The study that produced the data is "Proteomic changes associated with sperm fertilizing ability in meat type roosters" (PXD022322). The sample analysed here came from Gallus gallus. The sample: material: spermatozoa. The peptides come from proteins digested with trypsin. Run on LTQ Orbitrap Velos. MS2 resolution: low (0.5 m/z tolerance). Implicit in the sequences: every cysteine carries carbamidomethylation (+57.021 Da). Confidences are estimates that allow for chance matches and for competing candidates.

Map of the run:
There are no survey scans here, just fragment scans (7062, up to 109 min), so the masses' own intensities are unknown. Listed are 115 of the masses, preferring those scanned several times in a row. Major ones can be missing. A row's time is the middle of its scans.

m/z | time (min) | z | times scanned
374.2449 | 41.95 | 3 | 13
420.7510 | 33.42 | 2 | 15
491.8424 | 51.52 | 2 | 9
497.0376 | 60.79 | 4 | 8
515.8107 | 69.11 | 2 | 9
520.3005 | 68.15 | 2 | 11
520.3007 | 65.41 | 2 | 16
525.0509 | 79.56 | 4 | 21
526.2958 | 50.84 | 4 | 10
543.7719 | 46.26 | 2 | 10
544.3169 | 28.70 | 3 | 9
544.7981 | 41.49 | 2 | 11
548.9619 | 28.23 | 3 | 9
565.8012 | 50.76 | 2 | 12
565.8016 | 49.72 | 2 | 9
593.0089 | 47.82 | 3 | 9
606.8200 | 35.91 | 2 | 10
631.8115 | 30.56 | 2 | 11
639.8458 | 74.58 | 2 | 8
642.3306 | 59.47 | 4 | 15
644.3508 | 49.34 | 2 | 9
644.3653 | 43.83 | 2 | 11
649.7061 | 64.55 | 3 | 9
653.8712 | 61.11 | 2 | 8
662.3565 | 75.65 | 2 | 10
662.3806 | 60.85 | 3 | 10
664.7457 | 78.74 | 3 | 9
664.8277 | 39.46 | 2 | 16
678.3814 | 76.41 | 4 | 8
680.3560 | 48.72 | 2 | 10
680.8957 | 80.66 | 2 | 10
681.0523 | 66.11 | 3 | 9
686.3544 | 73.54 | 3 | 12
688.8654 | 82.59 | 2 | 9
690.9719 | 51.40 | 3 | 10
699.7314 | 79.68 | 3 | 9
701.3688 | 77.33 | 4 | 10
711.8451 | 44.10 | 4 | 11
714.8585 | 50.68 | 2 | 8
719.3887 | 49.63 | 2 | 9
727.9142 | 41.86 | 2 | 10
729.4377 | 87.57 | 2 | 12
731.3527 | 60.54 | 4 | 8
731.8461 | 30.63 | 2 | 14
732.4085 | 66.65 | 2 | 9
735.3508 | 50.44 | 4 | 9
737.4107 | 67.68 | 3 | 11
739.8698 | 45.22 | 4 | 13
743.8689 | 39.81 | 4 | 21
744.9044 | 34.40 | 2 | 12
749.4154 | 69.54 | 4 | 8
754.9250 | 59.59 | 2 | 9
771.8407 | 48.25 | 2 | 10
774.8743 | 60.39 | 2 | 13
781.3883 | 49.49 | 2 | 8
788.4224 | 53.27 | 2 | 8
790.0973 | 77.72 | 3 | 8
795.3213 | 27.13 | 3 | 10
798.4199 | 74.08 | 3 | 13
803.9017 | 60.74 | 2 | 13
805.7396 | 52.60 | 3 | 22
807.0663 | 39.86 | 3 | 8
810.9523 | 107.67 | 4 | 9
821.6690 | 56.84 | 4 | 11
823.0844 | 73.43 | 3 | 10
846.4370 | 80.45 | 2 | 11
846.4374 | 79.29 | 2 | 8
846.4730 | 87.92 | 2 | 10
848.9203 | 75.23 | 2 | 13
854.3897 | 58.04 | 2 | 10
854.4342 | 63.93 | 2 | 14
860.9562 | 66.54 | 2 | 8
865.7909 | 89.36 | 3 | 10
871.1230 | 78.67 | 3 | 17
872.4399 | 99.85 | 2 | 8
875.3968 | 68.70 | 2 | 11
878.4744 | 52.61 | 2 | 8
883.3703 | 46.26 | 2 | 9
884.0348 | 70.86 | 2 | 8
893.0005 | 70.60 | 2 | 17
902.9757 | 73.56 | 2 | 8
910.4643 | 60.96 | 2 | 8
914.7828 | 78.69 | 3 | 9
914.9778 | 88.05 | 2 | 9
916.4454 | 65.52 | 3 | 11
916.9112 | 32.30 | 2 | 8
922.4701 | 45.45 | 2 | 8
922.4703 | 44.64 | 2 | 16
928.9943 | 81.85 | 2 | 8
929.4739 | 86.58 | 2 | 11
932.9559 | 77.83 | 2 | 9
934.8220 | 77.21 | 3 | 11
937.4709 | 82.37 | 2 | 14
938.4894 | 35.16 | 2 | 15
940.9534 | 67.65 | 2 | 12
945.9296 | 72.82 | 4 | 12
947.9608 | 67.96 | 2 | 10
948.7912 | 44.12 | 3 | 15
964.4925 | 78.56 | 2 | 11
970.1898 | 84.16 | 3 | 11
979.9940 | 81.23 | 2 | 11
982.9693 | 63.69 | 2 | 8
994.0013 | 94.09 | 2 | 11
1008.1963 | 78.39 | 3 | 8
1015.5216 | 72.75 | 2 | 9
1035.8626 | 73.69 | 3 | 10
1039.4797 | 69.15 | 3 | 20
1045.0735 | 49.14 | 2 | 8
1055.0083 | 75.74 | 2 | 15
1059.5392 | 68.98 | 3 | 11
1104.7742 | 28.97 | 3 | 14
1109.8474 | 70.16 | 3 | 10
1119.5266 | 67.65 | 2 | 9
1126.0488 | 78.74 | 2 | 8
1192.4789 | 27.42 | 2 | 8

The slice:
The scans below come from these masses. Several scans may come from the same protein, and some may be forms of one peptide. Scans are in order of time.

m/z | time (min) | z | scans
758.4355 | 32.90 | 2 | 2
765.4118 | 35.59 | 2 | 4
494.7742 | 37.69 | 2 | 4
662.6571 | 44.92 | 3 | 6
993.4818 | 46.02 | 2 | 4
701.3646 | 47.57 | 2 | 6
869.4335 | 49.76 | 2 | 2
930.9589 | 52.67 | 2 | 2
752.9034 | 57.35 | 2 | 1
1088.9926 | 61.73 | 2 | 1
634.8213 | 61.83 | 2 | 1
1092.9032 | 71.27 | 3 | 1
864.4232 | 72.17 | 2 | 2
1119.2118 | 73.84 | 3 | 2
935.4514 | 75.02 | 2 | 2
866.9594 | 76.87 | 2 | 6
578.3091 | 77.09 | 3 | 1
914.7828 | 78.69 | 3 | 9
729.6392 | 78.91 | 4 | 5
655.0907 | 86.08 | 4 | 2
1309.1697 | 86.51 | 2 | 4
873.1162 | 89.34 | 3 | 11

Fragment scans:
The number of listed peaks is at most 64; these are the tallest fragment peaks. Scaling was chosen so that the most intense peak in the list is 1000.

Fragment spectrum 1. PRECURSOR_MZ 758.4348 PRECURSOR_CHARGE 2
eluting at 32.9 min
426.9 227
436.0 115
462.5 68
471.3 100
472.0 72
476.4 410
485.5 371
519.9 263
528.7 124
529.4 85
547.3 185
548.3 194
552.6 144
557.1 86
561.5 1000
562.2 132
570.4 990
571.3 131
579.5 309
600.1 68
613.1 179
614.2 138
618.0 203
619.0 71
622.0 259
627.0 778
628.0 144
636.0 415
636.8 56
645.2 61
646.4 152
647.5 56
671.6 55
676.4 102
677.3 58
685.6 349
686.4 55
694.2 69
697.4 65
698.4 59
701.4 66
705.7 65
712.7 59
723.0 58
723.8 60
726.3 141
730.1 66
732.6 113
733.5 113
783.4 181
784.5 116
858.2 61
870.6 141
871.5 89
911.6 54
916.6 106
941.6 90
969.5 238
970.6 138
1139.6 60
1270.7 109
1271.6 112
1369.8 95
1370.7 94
Matches:
- NLYRVHSVSTLVK [99%]
Protein: L-lactate dehydrogenase B chain (LDHB, P00337)
Peak identities:
  436.0 y8++ or b7++
  476.4 y9-H2O++ or b8-H2O++
  485.5 y9++ or b8++
  547.3 y5 or b4
  579.5 b10++
  636.0 b11++ or y11-H2O++
  646.4 b5 or y6
  685.6 b12++
  701.4 y12++
  733.5 y7
  783.4 b6
  784.5 b6 M+1
  870.6 y8
  871.5 y8 M+1
  969.5 b8 or y9
  1139.6 b10-H2O
  1270.7 b11
  1271.6 y11-NH3
  1369.8 b12
  1370.7 b12 M+1

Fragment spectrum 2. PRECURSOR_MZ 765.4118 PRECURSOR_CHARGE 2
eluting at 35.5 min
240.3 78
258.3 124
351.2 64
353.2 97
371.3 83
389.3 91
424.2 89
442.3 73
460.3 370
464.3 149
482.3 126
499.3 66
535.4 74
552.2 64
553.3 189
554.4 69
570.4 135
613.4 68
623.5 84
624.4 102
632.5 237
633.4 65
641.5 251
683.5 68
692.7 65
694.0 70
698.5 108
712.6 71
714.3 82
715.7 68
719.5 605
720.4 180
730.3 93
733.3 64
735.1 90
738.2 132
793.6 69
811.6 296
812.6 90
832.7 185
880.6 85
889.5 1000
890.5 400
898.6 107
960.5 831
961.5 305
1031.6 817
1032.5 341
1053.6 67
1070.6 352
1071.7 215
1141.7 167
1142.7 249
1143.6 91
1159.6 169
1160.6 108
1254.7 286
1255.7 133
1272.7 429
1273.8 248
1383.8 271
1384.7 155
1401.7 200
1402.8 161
Matches:
- KELQAAGLSGDALEK [99%]
Protein: Glucose-6-phosphate isomerase (GPI, A0A8V0XXA9)
Peak identities:
  240.3 b2-H2O
  258.3 b2
  351.2 y7-H2O++
  371.3 b3
  389.3 y3
  442.3 y4-H2O
  460.3 y4
  482.3 b4-NH3
  499.3 b4
  553.3 b5-NH3
  554.4 b5-NH3 M+1
  570.4 b5
  613.4 a6
  623.5 b6-H2O
  624.4 b6-NH3
  632.5 y6
  633.4 y6 M+1
  641.5 b6
  683.5 b14-H2O++
  698.5 b7
  719.5 y7
  720.4 y7 M+1
  793.6 b8-H2O
  811.6 b8
  812.6 b8 M+1
  880.6 b9-H2O
  889.5 y9
  890.5 y9 M+1
  898.6 b9
  960.5 y10
  961.5 y10 M+1
  1031.6 y11
  1032.5 y11 M+1
  1053.6 b11-NH3
  1070.6 b11
  1071.7 b11 M+1
  1141.7 b12
  1142.7 y12-NH3
  1143.6 y12-NH3 M+1
  1159.6 y12
  1160.6 y12 M+1
  1254.7 b13
  1272.7 y13
  1273.8 y13 M+1
  1383.8 b14
  1401.7 y14
  1402.8 y14 M+1

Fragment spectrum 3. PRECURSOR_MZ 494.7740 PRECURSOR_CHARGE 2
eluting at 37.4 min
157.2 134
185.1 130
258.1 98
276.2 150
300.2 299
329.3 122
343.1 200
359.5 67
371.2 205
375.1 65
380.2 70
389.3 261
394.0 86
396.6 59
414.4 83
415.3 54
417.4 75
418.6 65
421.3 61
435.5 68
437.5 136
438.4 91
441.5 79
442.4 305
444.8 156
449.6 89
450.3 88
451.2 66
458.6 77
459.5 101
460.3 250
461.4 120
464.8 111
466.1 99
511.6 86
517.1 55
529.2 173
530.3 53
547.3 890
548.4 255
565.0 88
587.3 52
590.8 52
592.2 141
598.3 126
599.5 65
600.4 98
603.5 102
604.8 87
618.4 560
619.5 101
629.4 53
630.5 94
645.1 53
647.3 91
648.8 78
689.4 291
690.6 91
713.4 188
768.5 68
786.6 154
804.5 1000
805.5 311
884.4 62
Matches:
- ALDAASAITR [99%]
Protein: Receptor expression-enhancing protein (REEP6, A0A8V1ABZ7)
Peak identities:
  157.2 a2 or y1-H2O
  185.1 b2
  258.1 y2-H2O
  276.2 y2
  300.2 b3
  343.1 a4
  371.2 b4
  389.3 y3
  442.4 b5
  459.5 y9++
  460.3 y4
  529.2 b6
  547.3 y5
  548.4 y5 M+1
  600.4 b7
  618.4 y6
  619.5 y6 M+1
  689.4 y7
  690.6 y7 M+1
  713.4 b8
  804.5 y8
  805.5 y8 M+1

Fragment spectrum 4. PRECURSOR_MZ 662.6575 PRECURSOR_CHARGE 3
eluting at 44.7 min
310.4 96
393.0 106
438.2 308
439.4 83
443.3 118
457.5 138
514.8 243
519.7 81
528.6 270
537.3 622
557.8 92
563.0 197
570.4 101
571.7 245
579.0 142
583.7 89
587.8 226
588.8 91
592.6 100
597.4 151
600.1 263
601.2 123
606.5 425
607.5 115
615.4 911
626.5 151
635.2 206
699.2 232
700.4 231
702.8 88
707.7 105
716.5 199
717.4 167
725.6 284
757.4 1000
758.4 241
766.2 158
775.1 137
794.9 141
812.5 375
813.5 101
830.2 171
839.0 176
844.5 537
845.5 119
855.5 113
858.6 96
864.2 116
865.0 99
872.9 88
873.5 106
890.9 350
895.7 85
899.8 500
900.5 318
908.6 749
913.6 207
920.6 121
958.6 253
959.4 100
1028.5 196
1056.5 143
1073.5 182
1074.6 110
Matches:
- GLAGREDLTDNSGYVGAYK [99%]
Protein: Tubulin polymerization promoting protein family member 2 (TPPP2, A0A8V0YA00)
Peak identities:
  438.2 y4
  439.4 y4 M+1
  457.5 b9++
  514.8 b10++
  537.3 y5
  587.8 y11++
  615.4 b12++
  700.4 y6
  716.5 b14-H2O++
  725.6 b14++
  757.4 y7
  758.4 y7 M+1
  775.1 b15++
  812.5 b8
  813.5 b8 M+1
  839.0 b17++
  844.5 y8
  845.5 y8 M+1
  872.9 y16++
  908.6 y17++
  913.6 b9
  920.6 b18++
  958.6 y9
  959.4 y9 M+1
  1028.5 b10
  1073.5 y10
  1074.6 y10 M+1

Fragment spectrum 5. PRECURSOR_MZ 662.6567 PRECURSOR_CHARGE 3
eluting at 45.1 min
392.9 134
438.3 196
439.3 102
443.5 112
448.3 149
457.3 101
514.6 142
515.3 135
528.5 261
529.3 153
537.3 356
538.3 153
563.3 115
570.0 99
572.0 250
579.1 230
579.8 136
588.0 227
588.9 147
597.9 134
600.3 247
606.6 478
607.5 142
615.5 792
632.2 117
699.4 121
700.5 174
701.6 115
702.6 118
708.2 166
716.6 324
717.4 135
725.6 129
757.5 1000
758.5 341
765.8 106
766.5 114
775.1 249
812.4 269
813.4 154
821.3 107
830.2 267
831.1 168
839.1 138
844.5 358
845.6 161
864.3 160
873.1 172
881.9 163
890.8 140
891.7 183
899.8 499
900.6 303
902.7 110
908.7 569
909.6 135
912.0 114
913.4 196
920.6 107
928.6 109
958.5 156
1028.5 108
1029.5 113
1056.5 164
Same precursor as scan 4 and at about the same time. Shared peaks include that scan's y4, y5, y6, y7, y9, y11++, y16++ and y17++.
Matches:
- GLAGREDLTDNSGYVGAYK [99%]
Protein: Tubulin polymerization promoting protein family member 2 (TPPP2, A0A8V0YA00)
Peak identities:
  438.3 y4
  457.3 b9++
  537.3 y5
  538.3 y5 M+1
  572.0 b11++
  588.0 y11++
  615.5 b12++
  699.4 b7
  700.5 y6
  716.6 b14-H2O++
  725.6 b14++
  757.5 y7
  758.5 y7 M+1
  775.1 b15++
  812.4 b8
  813.4 b8 M+1
  839.1 b17++
  844.5 y8 or y15++
  873.1 y16++
  908.7 y17++
  913.4 b9
  920.6 b18++
  958.5 y9
  1028.5 b10

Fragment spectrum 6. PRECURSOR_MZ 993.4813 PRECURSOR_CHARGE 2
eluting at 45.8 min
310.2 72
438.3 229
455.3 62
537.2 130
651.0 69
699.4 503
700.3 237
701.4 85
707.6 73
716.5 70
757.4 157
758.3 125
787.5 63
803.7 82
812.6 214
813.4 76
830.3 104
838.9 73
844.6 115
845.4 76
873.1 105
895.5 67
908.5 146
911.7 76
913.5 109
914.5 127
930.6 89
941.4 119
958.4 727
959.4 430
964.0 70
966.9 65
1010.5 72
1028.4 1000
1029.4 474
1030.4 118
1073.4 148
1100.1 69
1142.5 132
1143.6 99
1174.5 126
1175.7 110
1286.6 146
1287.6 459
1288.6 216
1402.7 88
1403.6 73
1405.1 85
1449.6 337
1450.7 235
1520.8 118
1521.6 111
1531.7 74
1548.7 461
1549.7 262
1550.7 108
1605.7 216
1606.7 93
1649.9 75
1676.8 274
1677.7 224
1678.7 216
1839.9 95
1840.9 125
Same neutral mass as scan 5, in a different charge state. Recurring here: scan 5's b9, b10, b17++, y6, y7, y9, y16++ and y17++.
Matches:
- GLAGREDLTDNSGYVGAYK [99%]
Protein: Tubulin polymerization promoting protein family member 2 (TPPP2, A0A8V0YA00)
Peak identities:
  310.2 y2
  438.3 y4 or b5-NH3
  455.3 b5
  537.2 y5 or y10++
  699.4 b7
  700.3 y6
  701.4 y6 M+1
  757.4 y7
  812.6 b8
  813.4 b8 M+1
  838.9 b17++
  844.6 y15++ or y8
  873.1 y16++
  895.5 b9-H2O
  908.5 y17++
  913.5 b9
  941.4 y9-NH3
  958.4 y9
  959.4 y9 M+1
  1010.5 b10-H2O
  1028.4 b10
  1029.4 b10 M+1
  1073.4 y10
  1142.5 b11
  1143.6 b11 M+1
  1174.5 y11
  1175.7 y11 M+1
  1286.6 b13
  1287.6 y12
  1288.6 y12 M+1
  1402.7 y13
  1403.6 y13 M+1
  1449.6 b14
  1450.7 b14 M+1
  1548.7 b15
  1549.7 b15 M+1
  1605.7 b16
  1606.7 b16 M+1
  1676.8 b17
  1677.7 b17 M+1
  1839.9 b18
  1840.9 b18 M+1

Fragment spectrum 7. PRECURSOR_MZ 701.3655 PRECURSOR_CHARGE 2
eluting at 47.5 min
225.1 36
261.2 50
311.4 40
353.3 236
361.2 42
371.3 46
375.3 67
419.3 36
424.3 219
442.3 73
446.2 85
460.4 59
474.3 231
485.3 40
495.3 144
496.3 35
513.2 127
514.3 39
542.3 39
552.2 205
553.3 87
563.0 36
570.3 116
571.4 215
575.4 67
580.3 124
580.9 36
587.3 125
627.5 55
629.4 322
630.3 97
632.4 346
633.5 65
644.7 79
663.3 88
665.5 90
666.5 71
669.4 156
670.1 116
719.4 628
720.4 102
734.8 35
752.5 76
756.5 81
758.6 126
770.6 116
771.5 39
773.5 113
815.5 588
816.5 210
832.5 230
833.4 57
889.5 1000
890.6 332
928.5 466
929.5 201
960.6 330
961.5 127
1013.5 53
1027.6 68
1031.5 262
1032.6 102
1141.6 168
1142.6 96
Against scan 2, this peptide measures about 128.09 Da lighter. Shared peaks include that scan's y4, y6, y7, y9, y10 and y11. Moved by the same mass: that scan's b6 to 513.2 (b5 here), b7 to 570.3 (b6 here), b9 to 770.6 (b8 here).
Matches:
- ELQAAGLSGDALEK [99%]
Protein: Glucose-6-phosphate isomerase (GPI, A0A8V0XXA9)
Peak identities:
  225.1 b2-H2O
  353.3 b3-H2O
  424.3 b4-H2O
  460.4 y4
  485.3 a5
  495.3 b5-H2O
  513.2 b5
  514.3 b5 M+1
  542.3 a6
  552.2 b6-H2O
  570.3 b6
  575.4 y5
  580.3 y12++
  632.4 y6
  633.5 y6 M+1
  719.4 y7
  720.4 y7 M+1
  752.5 b8-H2O
  770.6 b8
  771.5 b8 M+1
  815.5 y8-NH3
  816.5 y8-NH3 M+1
  832.5 y8
  833.4 y8 M+1
  889.5 y9
  890.6 y9 M+1
  960.6 y10
  961.5 y10 M+1
  1031.5 y11
  1032.6 y11 M+1
  1141.6 y12-H2O

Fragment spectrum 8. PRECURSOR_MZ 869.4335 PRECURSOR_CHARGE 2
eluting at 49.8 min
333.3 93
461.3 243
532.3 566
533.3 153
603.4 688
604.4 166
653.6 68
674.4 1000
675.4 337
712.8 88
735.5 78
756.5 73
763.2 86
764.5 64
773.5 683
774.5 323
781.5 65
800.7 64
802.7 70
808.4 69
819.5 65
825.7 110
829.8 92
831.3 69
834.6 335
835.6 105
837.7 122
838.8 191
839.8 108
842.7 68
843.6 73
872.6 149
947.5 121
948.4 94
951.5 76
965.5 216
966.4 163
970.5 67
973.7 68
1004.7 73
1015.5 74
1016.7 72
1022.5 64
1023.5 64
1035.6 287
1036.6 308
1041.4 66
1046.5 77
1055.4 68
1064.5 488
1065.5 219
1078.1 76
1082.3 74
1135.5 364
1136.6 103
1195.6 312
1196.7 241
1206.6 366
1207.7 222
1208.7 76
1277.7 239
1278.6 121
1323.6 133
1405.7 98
Matches:
- AIETQCYVVAAAQTGR [99%]
Protein: Deaminated glutathione amidase (LOC121106470, A0A8V1AH26)
Peak identities:
  333.3 y3
  461.3 y4
  532.3 y5
  533.3 y5 M+1
  603.4 y6
  604.4 y6 M+1
  674.4 y7
  675.4 y7 M+1
  712.8 y13++
  756.5 y8-NH3
  773.5 y8
  774.5 y8 M+1
  872.6 y9
  947.5 b8-H2O
  965.5 b8
  966.4 b8 M+1
  1035.6 y10
  1046.5 b9-H2O
  1064.5 b9
  1065.5 b9 M+1
  1135.5 b10
  1136.6 b10 M+1
  1195.6 y11
  1196.7 y11 M+1
  1206.6 b11
  1207.7 b11 M+1
  1277.7 b12
  1278.6 b12 M+1
  1323.6 y12
  1405.7 b13

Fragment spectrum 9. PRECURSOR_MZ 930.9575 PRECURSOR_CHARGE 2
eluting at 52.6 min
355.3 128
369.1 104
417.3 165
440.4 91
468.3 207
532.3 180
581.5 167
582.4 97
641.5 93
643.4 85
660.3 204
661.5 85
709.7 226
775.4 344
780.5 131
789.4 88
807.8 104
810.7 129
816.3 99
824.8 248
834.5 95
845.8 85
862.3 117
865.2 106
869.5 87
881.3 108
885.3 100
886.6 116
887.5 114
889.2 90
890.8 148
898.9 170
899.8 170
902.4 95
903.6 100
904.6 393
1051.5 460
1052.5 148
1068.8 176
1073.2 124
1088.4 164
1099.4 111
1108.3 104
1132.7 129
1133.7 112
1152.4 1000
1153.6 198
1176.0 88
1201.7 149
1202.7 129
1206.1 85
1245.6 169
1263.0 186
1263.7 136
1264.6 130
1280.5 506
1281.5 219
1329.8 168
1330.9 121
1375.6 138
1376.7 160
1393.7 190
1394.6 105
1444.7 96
Matches:
- VIAALLQTM(+15.99)EDQDNQR [99%]
Protein: Importin-5 (IPO5, A0A8V0XP15)
Peak identities:
  355.3 b4
  417.3 y3
  440.4 a5
  468.3 b5
  532.3 y4
  581.5 b6
  660.3 y5
  775.4 y6
  789.4 y13++
  904.6 y7
  1051.5 y8
  1052.5 y8 M+1
  1152.4 y9
  1201.7 b11
  1202.7 b11 M+1
  1280.5 y10
  1281.5 y10 M+1
  1329.8 b12
  1330.9 b12 M+1
  1375.6 y11-H2O
  1393.7 y11
  1394.6 y11 M+1
  1444.7 b13

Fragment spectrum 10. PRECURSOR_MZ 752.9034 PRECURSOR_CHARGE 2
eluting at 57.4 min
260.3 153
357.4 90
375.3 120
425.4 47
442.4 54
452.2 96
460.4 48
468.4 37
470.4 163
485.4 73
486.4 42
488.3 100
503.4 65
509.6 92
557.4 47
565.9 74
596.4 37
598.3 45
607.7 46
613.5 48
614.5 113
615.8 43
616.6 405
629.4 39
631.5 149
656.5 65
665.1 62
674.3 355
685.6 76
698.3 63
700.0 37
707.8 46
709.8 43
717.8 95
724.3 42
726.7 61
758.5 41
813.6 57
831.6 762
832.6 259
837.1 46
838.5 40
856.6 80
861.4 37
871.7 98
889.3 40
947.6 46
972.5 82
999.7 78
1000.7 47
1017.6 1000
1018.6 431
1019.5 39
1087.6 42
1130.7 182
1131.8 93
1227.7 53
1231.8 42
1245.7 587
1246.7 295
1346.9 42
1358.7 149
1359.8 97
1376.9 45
Matches:
- SADTLWSIQKDLK [99%]
Protein: L-lactate dehydrogenase B chain (LDHB, P00337)
Peak identities:
  260.3 y2
  357.4 y3-H2O or b4-H2O
  375.3 y3 or b4
  460.4 a5
  470.4 b5-H2O
  485.4 y4-H2O
  488.3 b5
  503.4 y4
  509.6 y8++
  613.5 y5-H2O
  614.5 y5-NH3 or b11-H2O++
  616.6 y10++
  631.5 y5
  656.5 b6-H2O
  674.3 b6 or y11++
  726.7 y6-H2O
  813.6 y7-H2O
  831.6 y7
  832.6 y7 M+1
  856.6 b8-H2O
  999.7 y8-H2O
  1017.6 y8
  1018.6 y8 M+1
  1130.7 y9
  1131.8 y9 M+1
  1227.7 b11-H2O
  1231.8 y10
  1245.7 b11
  1246.7 b11 M+1
  1346.9 y11
  1358.7 b12
  1359.8 b12 M+1

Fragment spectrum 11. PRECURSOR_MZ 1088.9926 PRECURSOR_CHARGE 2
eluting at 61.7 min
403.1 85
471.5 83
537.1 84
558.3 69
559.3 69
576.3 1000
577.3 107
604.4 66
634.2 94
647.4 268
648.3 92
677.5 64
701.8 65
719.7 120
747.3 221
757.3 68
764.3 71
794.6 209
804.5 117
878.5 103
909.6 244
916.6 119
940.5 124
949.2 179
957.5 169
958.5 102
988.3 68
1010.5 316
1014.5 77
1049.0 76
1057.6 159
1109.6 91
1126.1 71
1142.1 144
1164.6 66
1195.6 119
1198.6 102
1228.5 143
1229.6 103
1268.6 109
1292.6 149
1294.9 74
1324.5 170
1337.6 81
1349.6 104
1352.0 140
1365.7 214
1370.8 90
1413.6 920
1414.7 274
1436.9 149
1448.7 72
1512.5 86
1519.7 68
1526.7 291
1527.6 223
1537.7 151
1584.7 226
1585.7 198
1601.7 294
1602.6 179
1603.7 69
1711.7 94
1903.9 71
Matches:
- YAACNAIGQM(+15.99)ATDFAPGFQK [90%]
Protein: Importin-5 (IPO5, A0A8V0XP15)
Peak identities:
  558.3 y5-H2O
  576.3 y5
  577.3 y5 M+1
  634.2 b6-NH3
  647.4 y6
  648.3 y6 M+1
  747.3 b7-NH3
  764.3 b7
  794.6 y7
  804.5 b8-NH3
  909.6 y8
  1010.5 y9
  1228.5 y11
  1229.6 y11 M+1
  1268.6 b12
  1413.6 y13
  1414.7 y13 M+1
  1526.7 y14
  1527.6 y14 M+1
  1584.7 b15-NH3
  1585.7 b15-NH3 M+1
  1601.7 b15
  1602.6 b15 M+1
  1711.7 y16

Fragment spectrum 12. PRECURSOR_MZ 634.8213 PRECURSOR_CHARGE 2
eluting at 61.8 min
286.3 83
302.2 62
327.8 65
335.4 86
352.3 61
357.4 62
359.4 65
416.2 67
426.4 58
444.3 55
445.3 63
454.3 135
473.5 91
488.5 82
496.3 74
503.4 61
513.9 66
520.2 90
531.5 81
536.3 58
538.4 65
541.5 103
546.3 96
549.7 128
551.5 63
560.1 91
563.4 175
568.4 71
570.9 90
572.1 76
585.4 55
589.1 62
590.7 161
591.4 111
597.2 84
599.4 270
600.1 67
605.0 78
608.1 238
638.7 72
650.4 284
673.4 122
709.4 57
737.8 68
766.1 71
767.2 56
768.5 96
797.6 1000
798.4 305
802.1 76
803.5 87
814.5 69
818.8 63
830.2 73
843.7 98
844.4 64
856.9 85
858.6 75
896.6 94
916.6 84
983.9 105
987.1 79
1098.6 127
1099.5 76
Matches:
- AVDSVFSDLSTK [99%]
Protein: Receptor expression-enhancing protein (REEP6, A0A8V1ABZ7)
Peak identities:
  286.3 b3
  335.4 y3
  444.3 a5
  454.3 b5-H2O
  563.4 y5
  599.4 y11++
  650.4 y6
  797.6 y7
  798.4 y7 M+1
  803.5 b8-H2O
  896.6 y8
  916.6 b9-H2O
  1098.6 y10
  1099.5 y10 M+1

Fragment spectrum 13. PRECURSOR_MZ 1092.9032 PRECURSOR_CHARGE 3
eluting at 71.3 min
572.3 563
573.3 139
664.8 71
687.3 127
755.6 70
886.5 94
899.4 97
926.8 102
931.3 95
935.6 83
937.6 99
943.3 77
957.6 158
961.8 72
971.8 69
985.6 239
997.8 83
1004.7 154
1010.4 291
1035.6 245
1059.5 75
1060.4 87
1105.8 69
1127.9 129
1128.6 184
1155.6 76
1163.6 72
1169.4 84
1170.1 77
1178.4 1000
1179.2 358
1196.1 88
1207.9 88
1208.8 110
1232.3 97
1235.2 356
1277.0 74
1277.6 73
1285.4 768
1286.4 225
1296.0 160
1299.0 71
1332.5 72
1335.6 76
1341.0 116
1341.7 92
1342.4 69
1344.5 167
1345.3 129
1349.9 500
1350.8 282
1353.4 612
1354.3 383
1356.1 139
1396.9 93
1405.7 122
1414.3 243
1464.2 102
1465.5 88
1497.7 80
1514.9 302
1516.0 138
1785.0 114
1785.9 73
Matches:
- TFTTQETITNAVTAKEWFLHAAKDPSAVAK [99%]
Protein: Glucose-6-phosphate isomerase (GPI, A0A8V0XXA9)
Peak identities:
  572.3 y6
  573.3 y6 M+1
  687.3 y7
  886.5 y9
  899.4 y16++
  957.6 y10
  961.8 b17++
  985.6 y18++
  1010.4 y28+++
  1059.5 y29+++
  1127.9 y21++
  1178.4 y22++
  1196.1 b21++
  1208.8 b11
  1285.4 y24++
  1296.0 b23++
  1344.5 b24-H2O++ or b24-NH3++
  1349.9 y25++
  1353.4 b24++
  1464.2 y27++
  1514.9 y28++

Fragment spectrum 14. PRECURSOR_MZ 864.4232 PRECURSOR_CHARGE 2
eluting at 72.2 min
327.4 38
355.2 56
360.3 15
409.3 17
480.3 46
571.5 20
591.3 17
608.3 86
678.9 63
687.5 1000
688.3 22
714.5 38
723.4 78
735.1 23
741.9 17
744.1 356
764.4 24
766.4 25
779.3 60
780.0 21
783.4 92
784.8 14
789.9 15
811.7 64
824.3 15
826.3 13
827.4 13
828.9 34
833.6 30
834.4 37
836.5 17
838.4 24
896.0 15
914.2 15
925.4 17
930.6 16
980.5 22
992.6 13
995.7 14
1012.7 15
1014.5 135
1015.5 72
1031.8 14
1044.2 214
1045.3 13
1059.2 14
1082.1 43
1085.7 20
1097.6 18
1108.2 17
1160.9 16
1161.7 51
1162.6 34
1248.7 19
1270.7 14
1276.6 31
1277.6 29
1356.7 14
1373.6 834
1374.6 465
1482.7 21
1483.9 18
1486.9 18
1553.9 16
Matches:
- GIALPDFYQDQAYAR [99%]
Protein: Carnitine O-palmitoyltransferase 2, mitochondrial (CPT2, A0A8V0ZWG4)
Peak identities:
  327.4 a4
  355.2 b4
  409.3 y3
  480.3 y4
  608.3 y5
  687.5 y11++
  714.5 b7
  723.4 y6
  744.1 y12++
  834.4 y7-NH3
  1014.5 y8
  1015.5 y8 M+1
  1161.7 y9
  1162.6 y9 M+1
  1276.6 y10
  1277.6 y10 M+1
  1373.6 y11
  1374.6 y11 M+1
  1482.7 b13

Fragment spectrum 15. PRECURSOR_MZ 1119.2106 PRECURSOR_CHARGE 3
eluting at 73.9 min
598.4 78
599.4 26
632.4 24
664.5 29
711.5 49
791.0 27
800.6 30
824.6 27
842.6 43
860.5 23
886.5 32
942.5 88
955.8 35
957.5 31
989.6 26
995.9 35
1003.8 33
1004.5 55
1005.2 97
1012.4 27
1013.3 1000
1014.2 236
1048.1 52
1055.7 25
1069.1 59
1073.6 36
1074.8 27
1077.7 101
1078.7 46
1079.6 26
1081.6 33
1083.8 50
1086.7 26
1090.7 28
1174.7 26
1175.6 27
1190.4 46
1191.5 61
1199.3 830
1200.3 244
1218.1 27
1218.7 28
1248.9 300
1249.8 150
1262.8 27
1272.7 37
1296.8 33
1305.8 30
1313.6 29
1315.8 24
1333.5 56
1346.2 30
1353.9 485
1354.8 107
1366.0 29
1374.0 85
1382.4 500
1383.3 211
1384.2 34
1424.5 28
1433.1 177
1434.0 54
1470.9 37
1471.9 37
Matches:
- VDYNTGPIVWGEPGTNGQHAFYQLIHQGTR [90%]
Protein: Glucose-6-phosphate isomerase (GPI, A0A8V0XXA9)
Peak identities:
  598.4 y5
  599.4 y5 M+1
  711.5 y6
  824.6 y7
  860.5 b8
  942.5 b9-NH3
  1013.3 y18++
  1077.7 y19++
  1199.3 y21++
  1248.9 y22++
  1262.8 y10
  1315.8 y11-H2O
  1353.9 y24++
  1382.4 y25++
  1433.1 y26++
  1470.9 y12
  1471.9 y12 M+1

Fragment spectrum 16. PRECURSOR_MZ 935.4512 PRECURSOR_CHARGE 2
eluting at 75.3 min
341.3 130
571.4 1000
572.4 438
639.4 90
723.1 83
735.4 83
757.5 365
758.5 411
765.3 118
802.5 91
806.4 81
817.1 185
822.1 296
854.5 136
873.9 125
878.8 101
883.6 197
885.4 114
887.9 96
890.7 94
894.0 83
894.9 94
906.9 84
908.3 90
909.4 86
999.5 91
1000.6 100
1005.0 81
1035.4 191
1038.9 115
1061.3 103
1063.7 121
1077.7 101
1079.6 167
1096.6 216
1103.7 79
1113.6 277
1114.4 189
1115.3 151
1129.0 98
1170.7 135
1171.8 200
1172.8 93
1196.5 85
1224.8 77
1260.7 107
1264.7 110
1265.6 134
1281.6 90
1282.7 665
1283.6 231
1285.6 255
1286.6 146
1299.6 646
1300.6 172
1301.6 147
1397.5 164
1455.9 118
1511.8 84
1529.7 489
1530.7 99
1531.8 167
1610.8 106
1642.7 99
Matches:
- NLIDEDGNNQWPDVLK [99%]
Protein: Importin-5 (IPO5, A0A8V0XP15)
Peak identities:
  341.3 b3 or y3-H2O
  571.4 y5
  572.4 y5 M+1
  757.5 y6
  822.1 y14++
  854.5 b8-NH3
  999.5 y8
  1096.6 y9-NH3 or b10-NH3
  1113.6 y9
  1114.4 y9 M+1
  1170.7 y10
  1281.6 b11-H2O
  1285.6 y11
  1286.6 y11 M+1
  1299.6 b11
  1300.6 b11 M+1
  1511.8 b13 or y13-H2O
  1529.7 y13
  1530.7 y13 M+1
  1610.8 b14
  1642.7 y14

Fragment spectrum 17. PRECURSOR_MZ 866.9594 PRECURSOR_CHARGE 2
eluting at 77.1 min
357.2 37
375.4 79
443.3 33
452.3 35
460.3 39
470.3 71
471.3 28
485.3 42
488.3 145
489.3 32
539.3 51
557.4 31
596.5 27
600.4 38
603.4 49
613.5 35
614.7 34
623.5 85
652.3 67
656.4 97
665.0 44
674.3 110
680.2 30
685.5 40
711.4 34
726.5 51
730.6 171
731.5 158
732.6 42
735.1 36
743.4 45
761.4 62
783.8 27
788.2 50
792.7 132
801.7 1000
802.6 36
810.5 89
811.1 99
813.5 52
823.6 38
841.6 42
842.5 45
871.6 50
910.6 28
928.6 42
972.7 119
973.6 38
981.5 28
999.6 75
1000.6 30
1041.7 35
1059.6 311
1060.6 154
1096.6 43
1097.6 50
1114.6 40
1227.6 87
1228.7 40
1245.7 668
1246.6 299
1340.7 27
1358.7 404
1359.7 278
Against scan 10, this peptide measures about 228.11 Da heavier. Shifted by that mass, divided by the ion's charge: scan 10's y4 to 731.5 (y6 here), y7 to 1059.6 (y9 here), y8 to 1245.7 (y10 here), y10++ to 730.6 (y12++ here).
Matches:
- SADTLWSIQKDLKDL [99%]
Protein: L-lactate dehydrogenase B chain (LDHB, P00337)
Peak identities:
  460.3 a5
  470.3 b5-H2O
  488.3 b5 or y4
  603.4 y5
  623.5 y10++ or b11++
  656.4 b6-H2O
  674.3 b6
  730.6 y12++
  731.5 y6
  732.6 y6 M+1
  743.4 b7-H2O
  761.4 b7
  801.7 b14++
  823.6 y14++
  842.5 y7-NH3
  972.7 y8
  973.6 y8 M+1
  1041.7 y9-H2O
  1059.6 y9
  1060.6 y9 M+1
  1227.6 b11-H2O
  1245.7 y10
  1246.6 y10 M+1
  1358.7 b12 or y11

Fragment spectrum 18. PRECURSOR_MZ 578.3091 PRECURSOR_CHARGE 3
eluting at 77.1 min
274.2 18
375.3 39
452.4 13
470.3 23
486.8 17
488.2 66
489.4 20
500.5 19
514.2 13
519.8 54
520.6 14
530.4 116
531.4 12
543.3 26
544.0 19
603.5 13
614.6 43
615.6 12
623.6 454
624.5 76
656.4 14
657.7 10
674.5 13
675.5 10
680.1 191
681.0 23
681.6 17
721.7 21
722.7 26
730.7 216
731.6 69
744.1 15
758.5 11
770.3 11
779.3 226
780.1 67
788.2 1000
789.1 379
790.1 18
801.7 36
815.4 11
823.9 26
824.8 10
Matches:
- SADTLWSIQKDLKDL [99%]
Protein: L-lactate dehydrogenase B chain (LDHB, P00337)
Peak identities:
  530.4 y9++
  623.6 y10++ or b11++
  680.1 y11++ or b12++
  721.7 y12-H2O++
  730.7 y12++
  779.3 y13-H2O++
  788.2 y13++
  801.7 b14++

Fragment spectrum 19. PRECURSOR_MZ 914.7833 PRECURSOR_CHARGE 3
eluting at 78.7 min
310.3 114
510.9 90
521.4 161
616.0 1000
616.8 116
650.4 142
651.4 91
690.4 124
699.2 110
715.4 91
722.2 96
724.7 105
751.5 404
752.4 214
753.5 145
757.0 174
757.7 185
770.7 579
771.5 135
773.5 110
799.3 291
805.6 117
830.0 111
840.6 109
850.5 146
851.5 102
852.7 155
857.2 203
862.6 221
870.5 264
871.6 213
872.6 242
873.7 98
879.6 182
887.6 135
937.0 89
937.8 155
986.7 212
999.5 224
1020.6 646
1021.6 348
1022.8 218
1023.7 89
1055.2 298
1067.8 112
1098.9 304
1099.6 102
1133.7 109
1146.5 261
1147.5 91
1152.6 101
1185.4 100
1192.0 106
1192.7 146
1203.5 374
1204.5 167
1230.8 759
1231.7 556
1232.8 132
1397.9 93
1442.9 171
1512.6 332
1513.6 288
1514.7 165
Matches:
- (+42.01)-GGTAPTEGGAGPAPHPPPLLGACWIYR [35%]
Protein: Docking protein 4 (DOK4, A0A8V0ZUU7), if the peptide is right
Peak identities:
  616.0 y16+++
  690.4 b16-H2O++
  699.2 b16++
  722.2 y12++
  805.6 y23+++
  1020.6 y8-H2O
  1021.6 y8-H2O M+1
  1146.5 b24++
  1203.5 b25++
  1230.8 y10-H2O
  1231.7 y10-H2O M+1
  1442.9 y12

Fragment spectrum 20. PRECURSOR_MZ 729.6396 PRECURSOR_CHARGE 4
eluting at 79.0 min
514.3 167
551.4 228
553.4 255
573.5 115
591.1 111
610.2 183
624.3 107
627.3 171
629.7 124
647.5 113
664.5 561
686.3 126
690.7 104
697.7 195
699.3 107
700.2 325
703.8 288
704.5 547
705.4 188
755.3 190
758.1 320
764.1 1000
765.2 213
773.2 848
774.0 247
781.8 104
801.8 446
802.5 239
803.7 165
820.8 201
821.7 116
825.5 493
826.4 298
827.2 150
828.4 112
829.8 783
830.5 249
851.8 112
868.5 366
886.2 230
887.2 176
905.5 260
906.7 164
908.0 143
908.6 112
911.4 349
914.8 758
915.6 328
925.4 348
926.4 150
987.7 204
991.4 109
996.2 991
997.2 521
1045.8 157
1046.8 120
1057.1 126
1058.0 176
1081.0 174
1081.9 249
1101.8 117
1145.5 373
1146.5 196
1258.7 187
Matches:
- SPEEALQAVYGLIEGKEPSNVGTTKVAK [99%]
Protein: Tubulin polymerization promoting protein family member 2 (TPPP2, A0A8V0YA00)
Peak identities:
  514.3 b5
  627.3 b6
  647.5 y6
  664.5 y19+++
  704.5 y7
  705.4 y7 M+1
  755.3 b7
  764.1 y22+++ or y15-H2O++
  773.2 y15++
  801.8 y23+++
  825.5 y24+++
  829.8 y16++
  868.5 y25+++
  886.2 y17++
  908.0 b17++
  911.4 y26+++
  914.8 y18++
  925.4 b9
  926.4 b9 M+1
  996.2 y19++
  1045.8 y20++
  1057.1 b20++
  1081.0 y21++
  1101.8 y11
  1145.5 b11 or y22++
  1258.7 b12

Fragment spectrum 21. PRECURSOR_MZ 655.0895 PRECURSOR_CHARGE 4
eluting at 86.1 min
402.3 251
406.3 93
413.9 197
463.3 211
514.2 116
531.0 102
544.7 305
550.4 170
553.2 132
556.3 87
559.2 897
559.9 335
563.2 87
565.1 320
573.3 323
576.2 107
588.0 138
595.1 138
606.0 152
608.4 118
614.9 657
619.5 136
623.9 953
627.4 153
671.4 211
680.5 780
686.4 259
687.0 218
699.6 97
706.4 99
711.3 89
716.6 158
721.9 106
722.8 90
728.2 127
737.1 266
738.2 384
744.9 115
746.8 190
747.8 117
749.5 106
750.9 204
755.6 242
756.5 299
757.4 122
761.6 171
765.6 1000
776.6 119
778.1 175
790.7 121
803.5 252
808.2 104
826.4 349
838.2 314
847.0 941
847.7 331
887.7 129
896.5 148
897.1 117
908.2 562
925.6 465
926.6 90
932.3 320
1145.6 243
Relative to scan 20, this peptide measures about 298.20 Da lighter. The peaks in common include that scan's b5, b6, b7, b9 and b17++. Moved by the same mass, divided by the ion's charge: scan 20's y7 to 406.3 (y4 here), y11 to 803.5 (y8 here), y15++ to 623.9 (y12++ here), y16++ to 680.5 (y13++ here), y17++ to 737.1 (y14++ here).
Matches:
- SPEEALQAVYGLIEGKEPSNVGTTK [99%]
Protein: Tubulin polymerization promoting protein family member 2 (TPPP2, A0A8V0YA00)
Peak identities:
  406.3 y4
  514.2 b5
  531.0 y10++
  565.1 y16+++
  619.5 y6
  623.9 y12++
  627.4 b6
  680.5 y13++
  686.4 b13++
  706.4 y7
  737.1 y14++
  750.9 b14++
  755.6 b7
  765.6 y15++
  803.5 y8
  826.4 b8
  847.0 y16++
  896.5 y17++
  908.2 b17++
  925.6 b9
  926.6 b9 M+1
  932.3 y18++ or y9
  1145.6 b11

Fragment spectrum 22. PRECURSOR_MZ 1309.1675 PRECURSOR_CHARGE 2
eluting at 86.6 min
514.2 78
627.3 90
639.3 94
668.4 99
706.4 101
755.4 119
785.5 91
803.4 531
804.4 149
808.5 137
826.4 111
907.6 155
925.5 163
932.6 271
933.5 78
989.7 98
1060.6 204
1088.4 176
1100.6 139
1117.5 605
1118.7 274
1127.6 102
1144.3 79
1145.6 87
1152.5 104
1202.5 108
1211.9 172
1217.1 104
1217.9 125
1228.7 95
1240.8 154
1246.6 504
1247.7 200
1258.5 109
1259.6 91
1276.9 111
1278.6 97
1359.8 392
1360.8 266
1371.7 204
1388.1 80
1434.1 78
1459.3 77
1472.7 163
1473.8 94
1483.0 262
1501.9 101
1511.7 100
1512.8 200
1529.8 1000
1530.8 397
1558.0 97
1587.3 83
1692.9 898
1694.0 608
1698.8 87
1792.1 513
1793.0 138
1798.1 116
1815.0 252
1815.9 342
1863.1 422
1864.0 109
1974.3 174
The same neutral mass as scan 21, in a different charge state and at about the same time. Shared peaks include that scan's b5, b6, b7, b8, b9, b11, y7 and y8.
Matches:
- SPEEALQAVYGLIEGKEPSNVGTTK [99%]
Protein: Tubulin polymerization promoting protein family member 2 (TPPP2, A0A8V0YA00)
Peak identities:
  514.2 b5
  627.3 b6
  706.4 y7
  755.4 b7
  785.5 y8-H2O
  803.4 y8
  804.4 y8 M+1
  808.5 b8-H2O
  826.4 b8
  907.6 b9-H2O
  925.5 b9
  932.6 y9
  933.5 y9 M+1
  1060.6 y10
  1088.4 b10
  1100.6 y11-NH3
  1117.5 y11
  1118.7 y11 M+1
  1127.6 b11-H2O
  1145.6 b11
  1217.1 y23++
  1228.7 y12-H2O
  1246.6 y12
  1247.7 y12 M+1
  1258.5 b12
  1259.6 b12 M+1
  1359.8 y13
  1360.8 y13 M+1
  1371.7 b13
  1472.7 y14
  1473.8 y14 M+1
  1512.8 y15-NH3
  1529.8 y15
  1530.8 y15 M+1
  1558.0 b15
  1692.9 y16
  1694.0 y16 M+1
  1792.1 y17
  1793.0 y17 M+1
  1815.0 b17
  1815.9 b17 M+1
  1863.1 y18
  1864.0 y18 M+1

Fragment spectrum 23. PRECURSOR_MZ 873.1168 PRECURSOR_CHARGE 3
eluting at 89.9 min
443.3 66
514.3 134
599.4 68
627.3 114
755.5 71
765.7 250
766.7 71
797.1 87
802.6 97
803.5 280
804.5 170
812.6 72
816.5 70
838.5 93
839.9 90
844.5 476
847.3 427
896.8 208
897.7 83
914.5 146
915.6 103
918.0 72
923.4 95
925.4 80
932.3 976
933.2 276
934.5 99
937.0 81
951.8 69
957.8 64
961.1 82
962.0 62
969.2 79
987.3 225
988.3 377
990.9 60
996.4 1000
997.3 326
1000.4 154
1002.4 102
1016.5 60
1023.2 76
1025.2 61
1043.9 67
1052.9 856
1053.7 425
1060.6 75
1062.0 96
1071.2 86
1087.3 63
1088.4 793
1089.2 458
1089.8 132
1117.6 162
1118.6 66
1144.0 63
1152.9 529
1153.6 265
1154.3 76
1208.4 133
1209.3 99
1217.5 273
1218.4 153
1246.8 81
Same neutral mass as scan 21, in a different charge state, but 4 min later. Shared peaks include scan 21's b5, b6, b7, b9, y8, y15++, y16++ and y17++.
Matches:
- SPEEALQAVYGLIEGKEPSNVGTTK [99%]
Protein: Tubulin polymerization promoting protein family member 2 (TPPP2, A0A8V0YA00)
Peak identities:
  443.3 b4
  514.3 b5
  627.3 b6
  755.5 b7
  765.7 y15++
  803.5 y8
  804.5 y8 M+1
  844.5 y24+++
  847.3 y16++
  896.8 y17++
  914.5 y9-H2O
  915.6 y9-H2O M+1
  925.4 b9
  932.3 y9 or y18++
  996.4 y19++
  1000.4 b19++
  1052.9 y20++
  1060.6 y10
  1088.4 b10 or y21++
  1117.6 y11
  1118.6 y11 M+1
  1152.9 y22++
  1217.5 y23++
  1246.8 y12

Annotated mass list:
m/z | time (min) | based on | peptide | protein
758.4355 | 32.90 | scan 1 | NLYRVHSVSTLVK | LDHB
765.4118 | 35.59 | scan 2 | KELQAAGLSGDALEK | GPI
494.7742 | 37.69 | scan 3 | ALDAASAITR | REEP6
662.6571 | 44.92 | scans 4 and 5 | GLAGREDLTDNSGYVGAYK | TPPP2
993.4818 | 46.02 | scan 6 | GLAGREDLTDNSGYVGAYK | TPPP2
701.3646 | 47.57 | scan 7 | ELQAAGLSGDALEK | GPI
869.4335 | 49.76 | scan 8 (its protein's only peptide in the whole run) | AIETQCYVVAAAQTGR | Deaminated glutathione amidase (A0A8V1AH26) (rests on one peptide)
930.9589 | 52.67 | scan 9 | VIAALLQTM(+15.99)EDQDNQR | IPO5
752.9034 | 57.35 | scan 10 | SADTLWSIQKDLK | LDHB
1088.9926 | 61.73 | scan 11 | YAACNAIGQM(+15.99)ATDFAPGFQK | IPO5
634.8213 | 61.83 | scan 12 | AVDSVFSDLSTK | REEP6
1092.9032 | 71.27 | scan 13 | TFTTQETITNAVTAKEWFLHAAKDPSAVAK | GPI
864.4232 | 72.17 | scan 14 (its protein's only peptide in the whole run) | GIALPDFYQDQAYAR | CPT2 (rests on one peptide)
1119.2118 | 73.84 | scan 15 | VDYNTGPIVWGEPGTNGQHAFYQLIHQGTR | GPI
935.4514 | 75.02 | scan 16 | NLIDEDGNNQWPDVLK | IPO5
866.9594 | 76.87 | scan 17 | SADTLWSIQKDLKDL | LDHB
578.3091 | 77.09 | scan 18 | SADTLWSIQKDLKDL | LDHB
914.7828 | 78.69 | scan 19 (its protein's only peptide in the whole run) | (+42.01)-GGTAPTEGGAGPAPHPPPLLGACWIYR (only a guess) | DOK4, if the peptide is right (rests on one peptide)
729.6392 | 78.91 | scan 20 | SPEEALQAVYGLIEGKEPSNVGTTKVAK | TPPP2
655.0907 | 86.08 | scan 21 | SPEEALQAVYGLIEGKEPSNVGTTK | TPPP2
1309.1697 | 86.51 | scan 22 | SPEEALQAVYGLIEGKEPSNVGTTK | TPPP2
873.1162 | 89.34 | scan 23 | SPEEALQAVYGLIEGKEPSNVGTTK | TPPP2

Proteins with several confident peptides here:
- Scans 1, 10, 17 and 18: 3 peptides of L-lactate dehydrogenase B chain (LDHB, P00337). These scans cover residues 266-278 and 319-333 of its 333 residues.
- Scans 2, 7, 13 and 15: 4 peptides of Glucose-6-phosphate isomerase (GPI, A0A8V0XXA9). These scans cover residues 211-240, 373-402 and 449-463 of its 556 residues.
- Scans 3 and 12: 2 peptides of Receptor expression-enhancing protein (REEP6, A0A8V1ABZ7). These scans cover residues 269-290 of its 306 residues.
- Scans 4, 5, 6, 20, 21, 22 and 23: 3 peptides of Tubulin polymerization promoting protein family member 2 (TPPP2, A0A8V0YA00). These scans cover residues 85-112 and 141-159 of its 168 residues.
- Scans 9, 11 and 16: 3 peptides of Importin-5 (IPO5, A0A8V0XP15). These scans cover residues 181-196, 479-498 and 504-519 of its 1159 residues.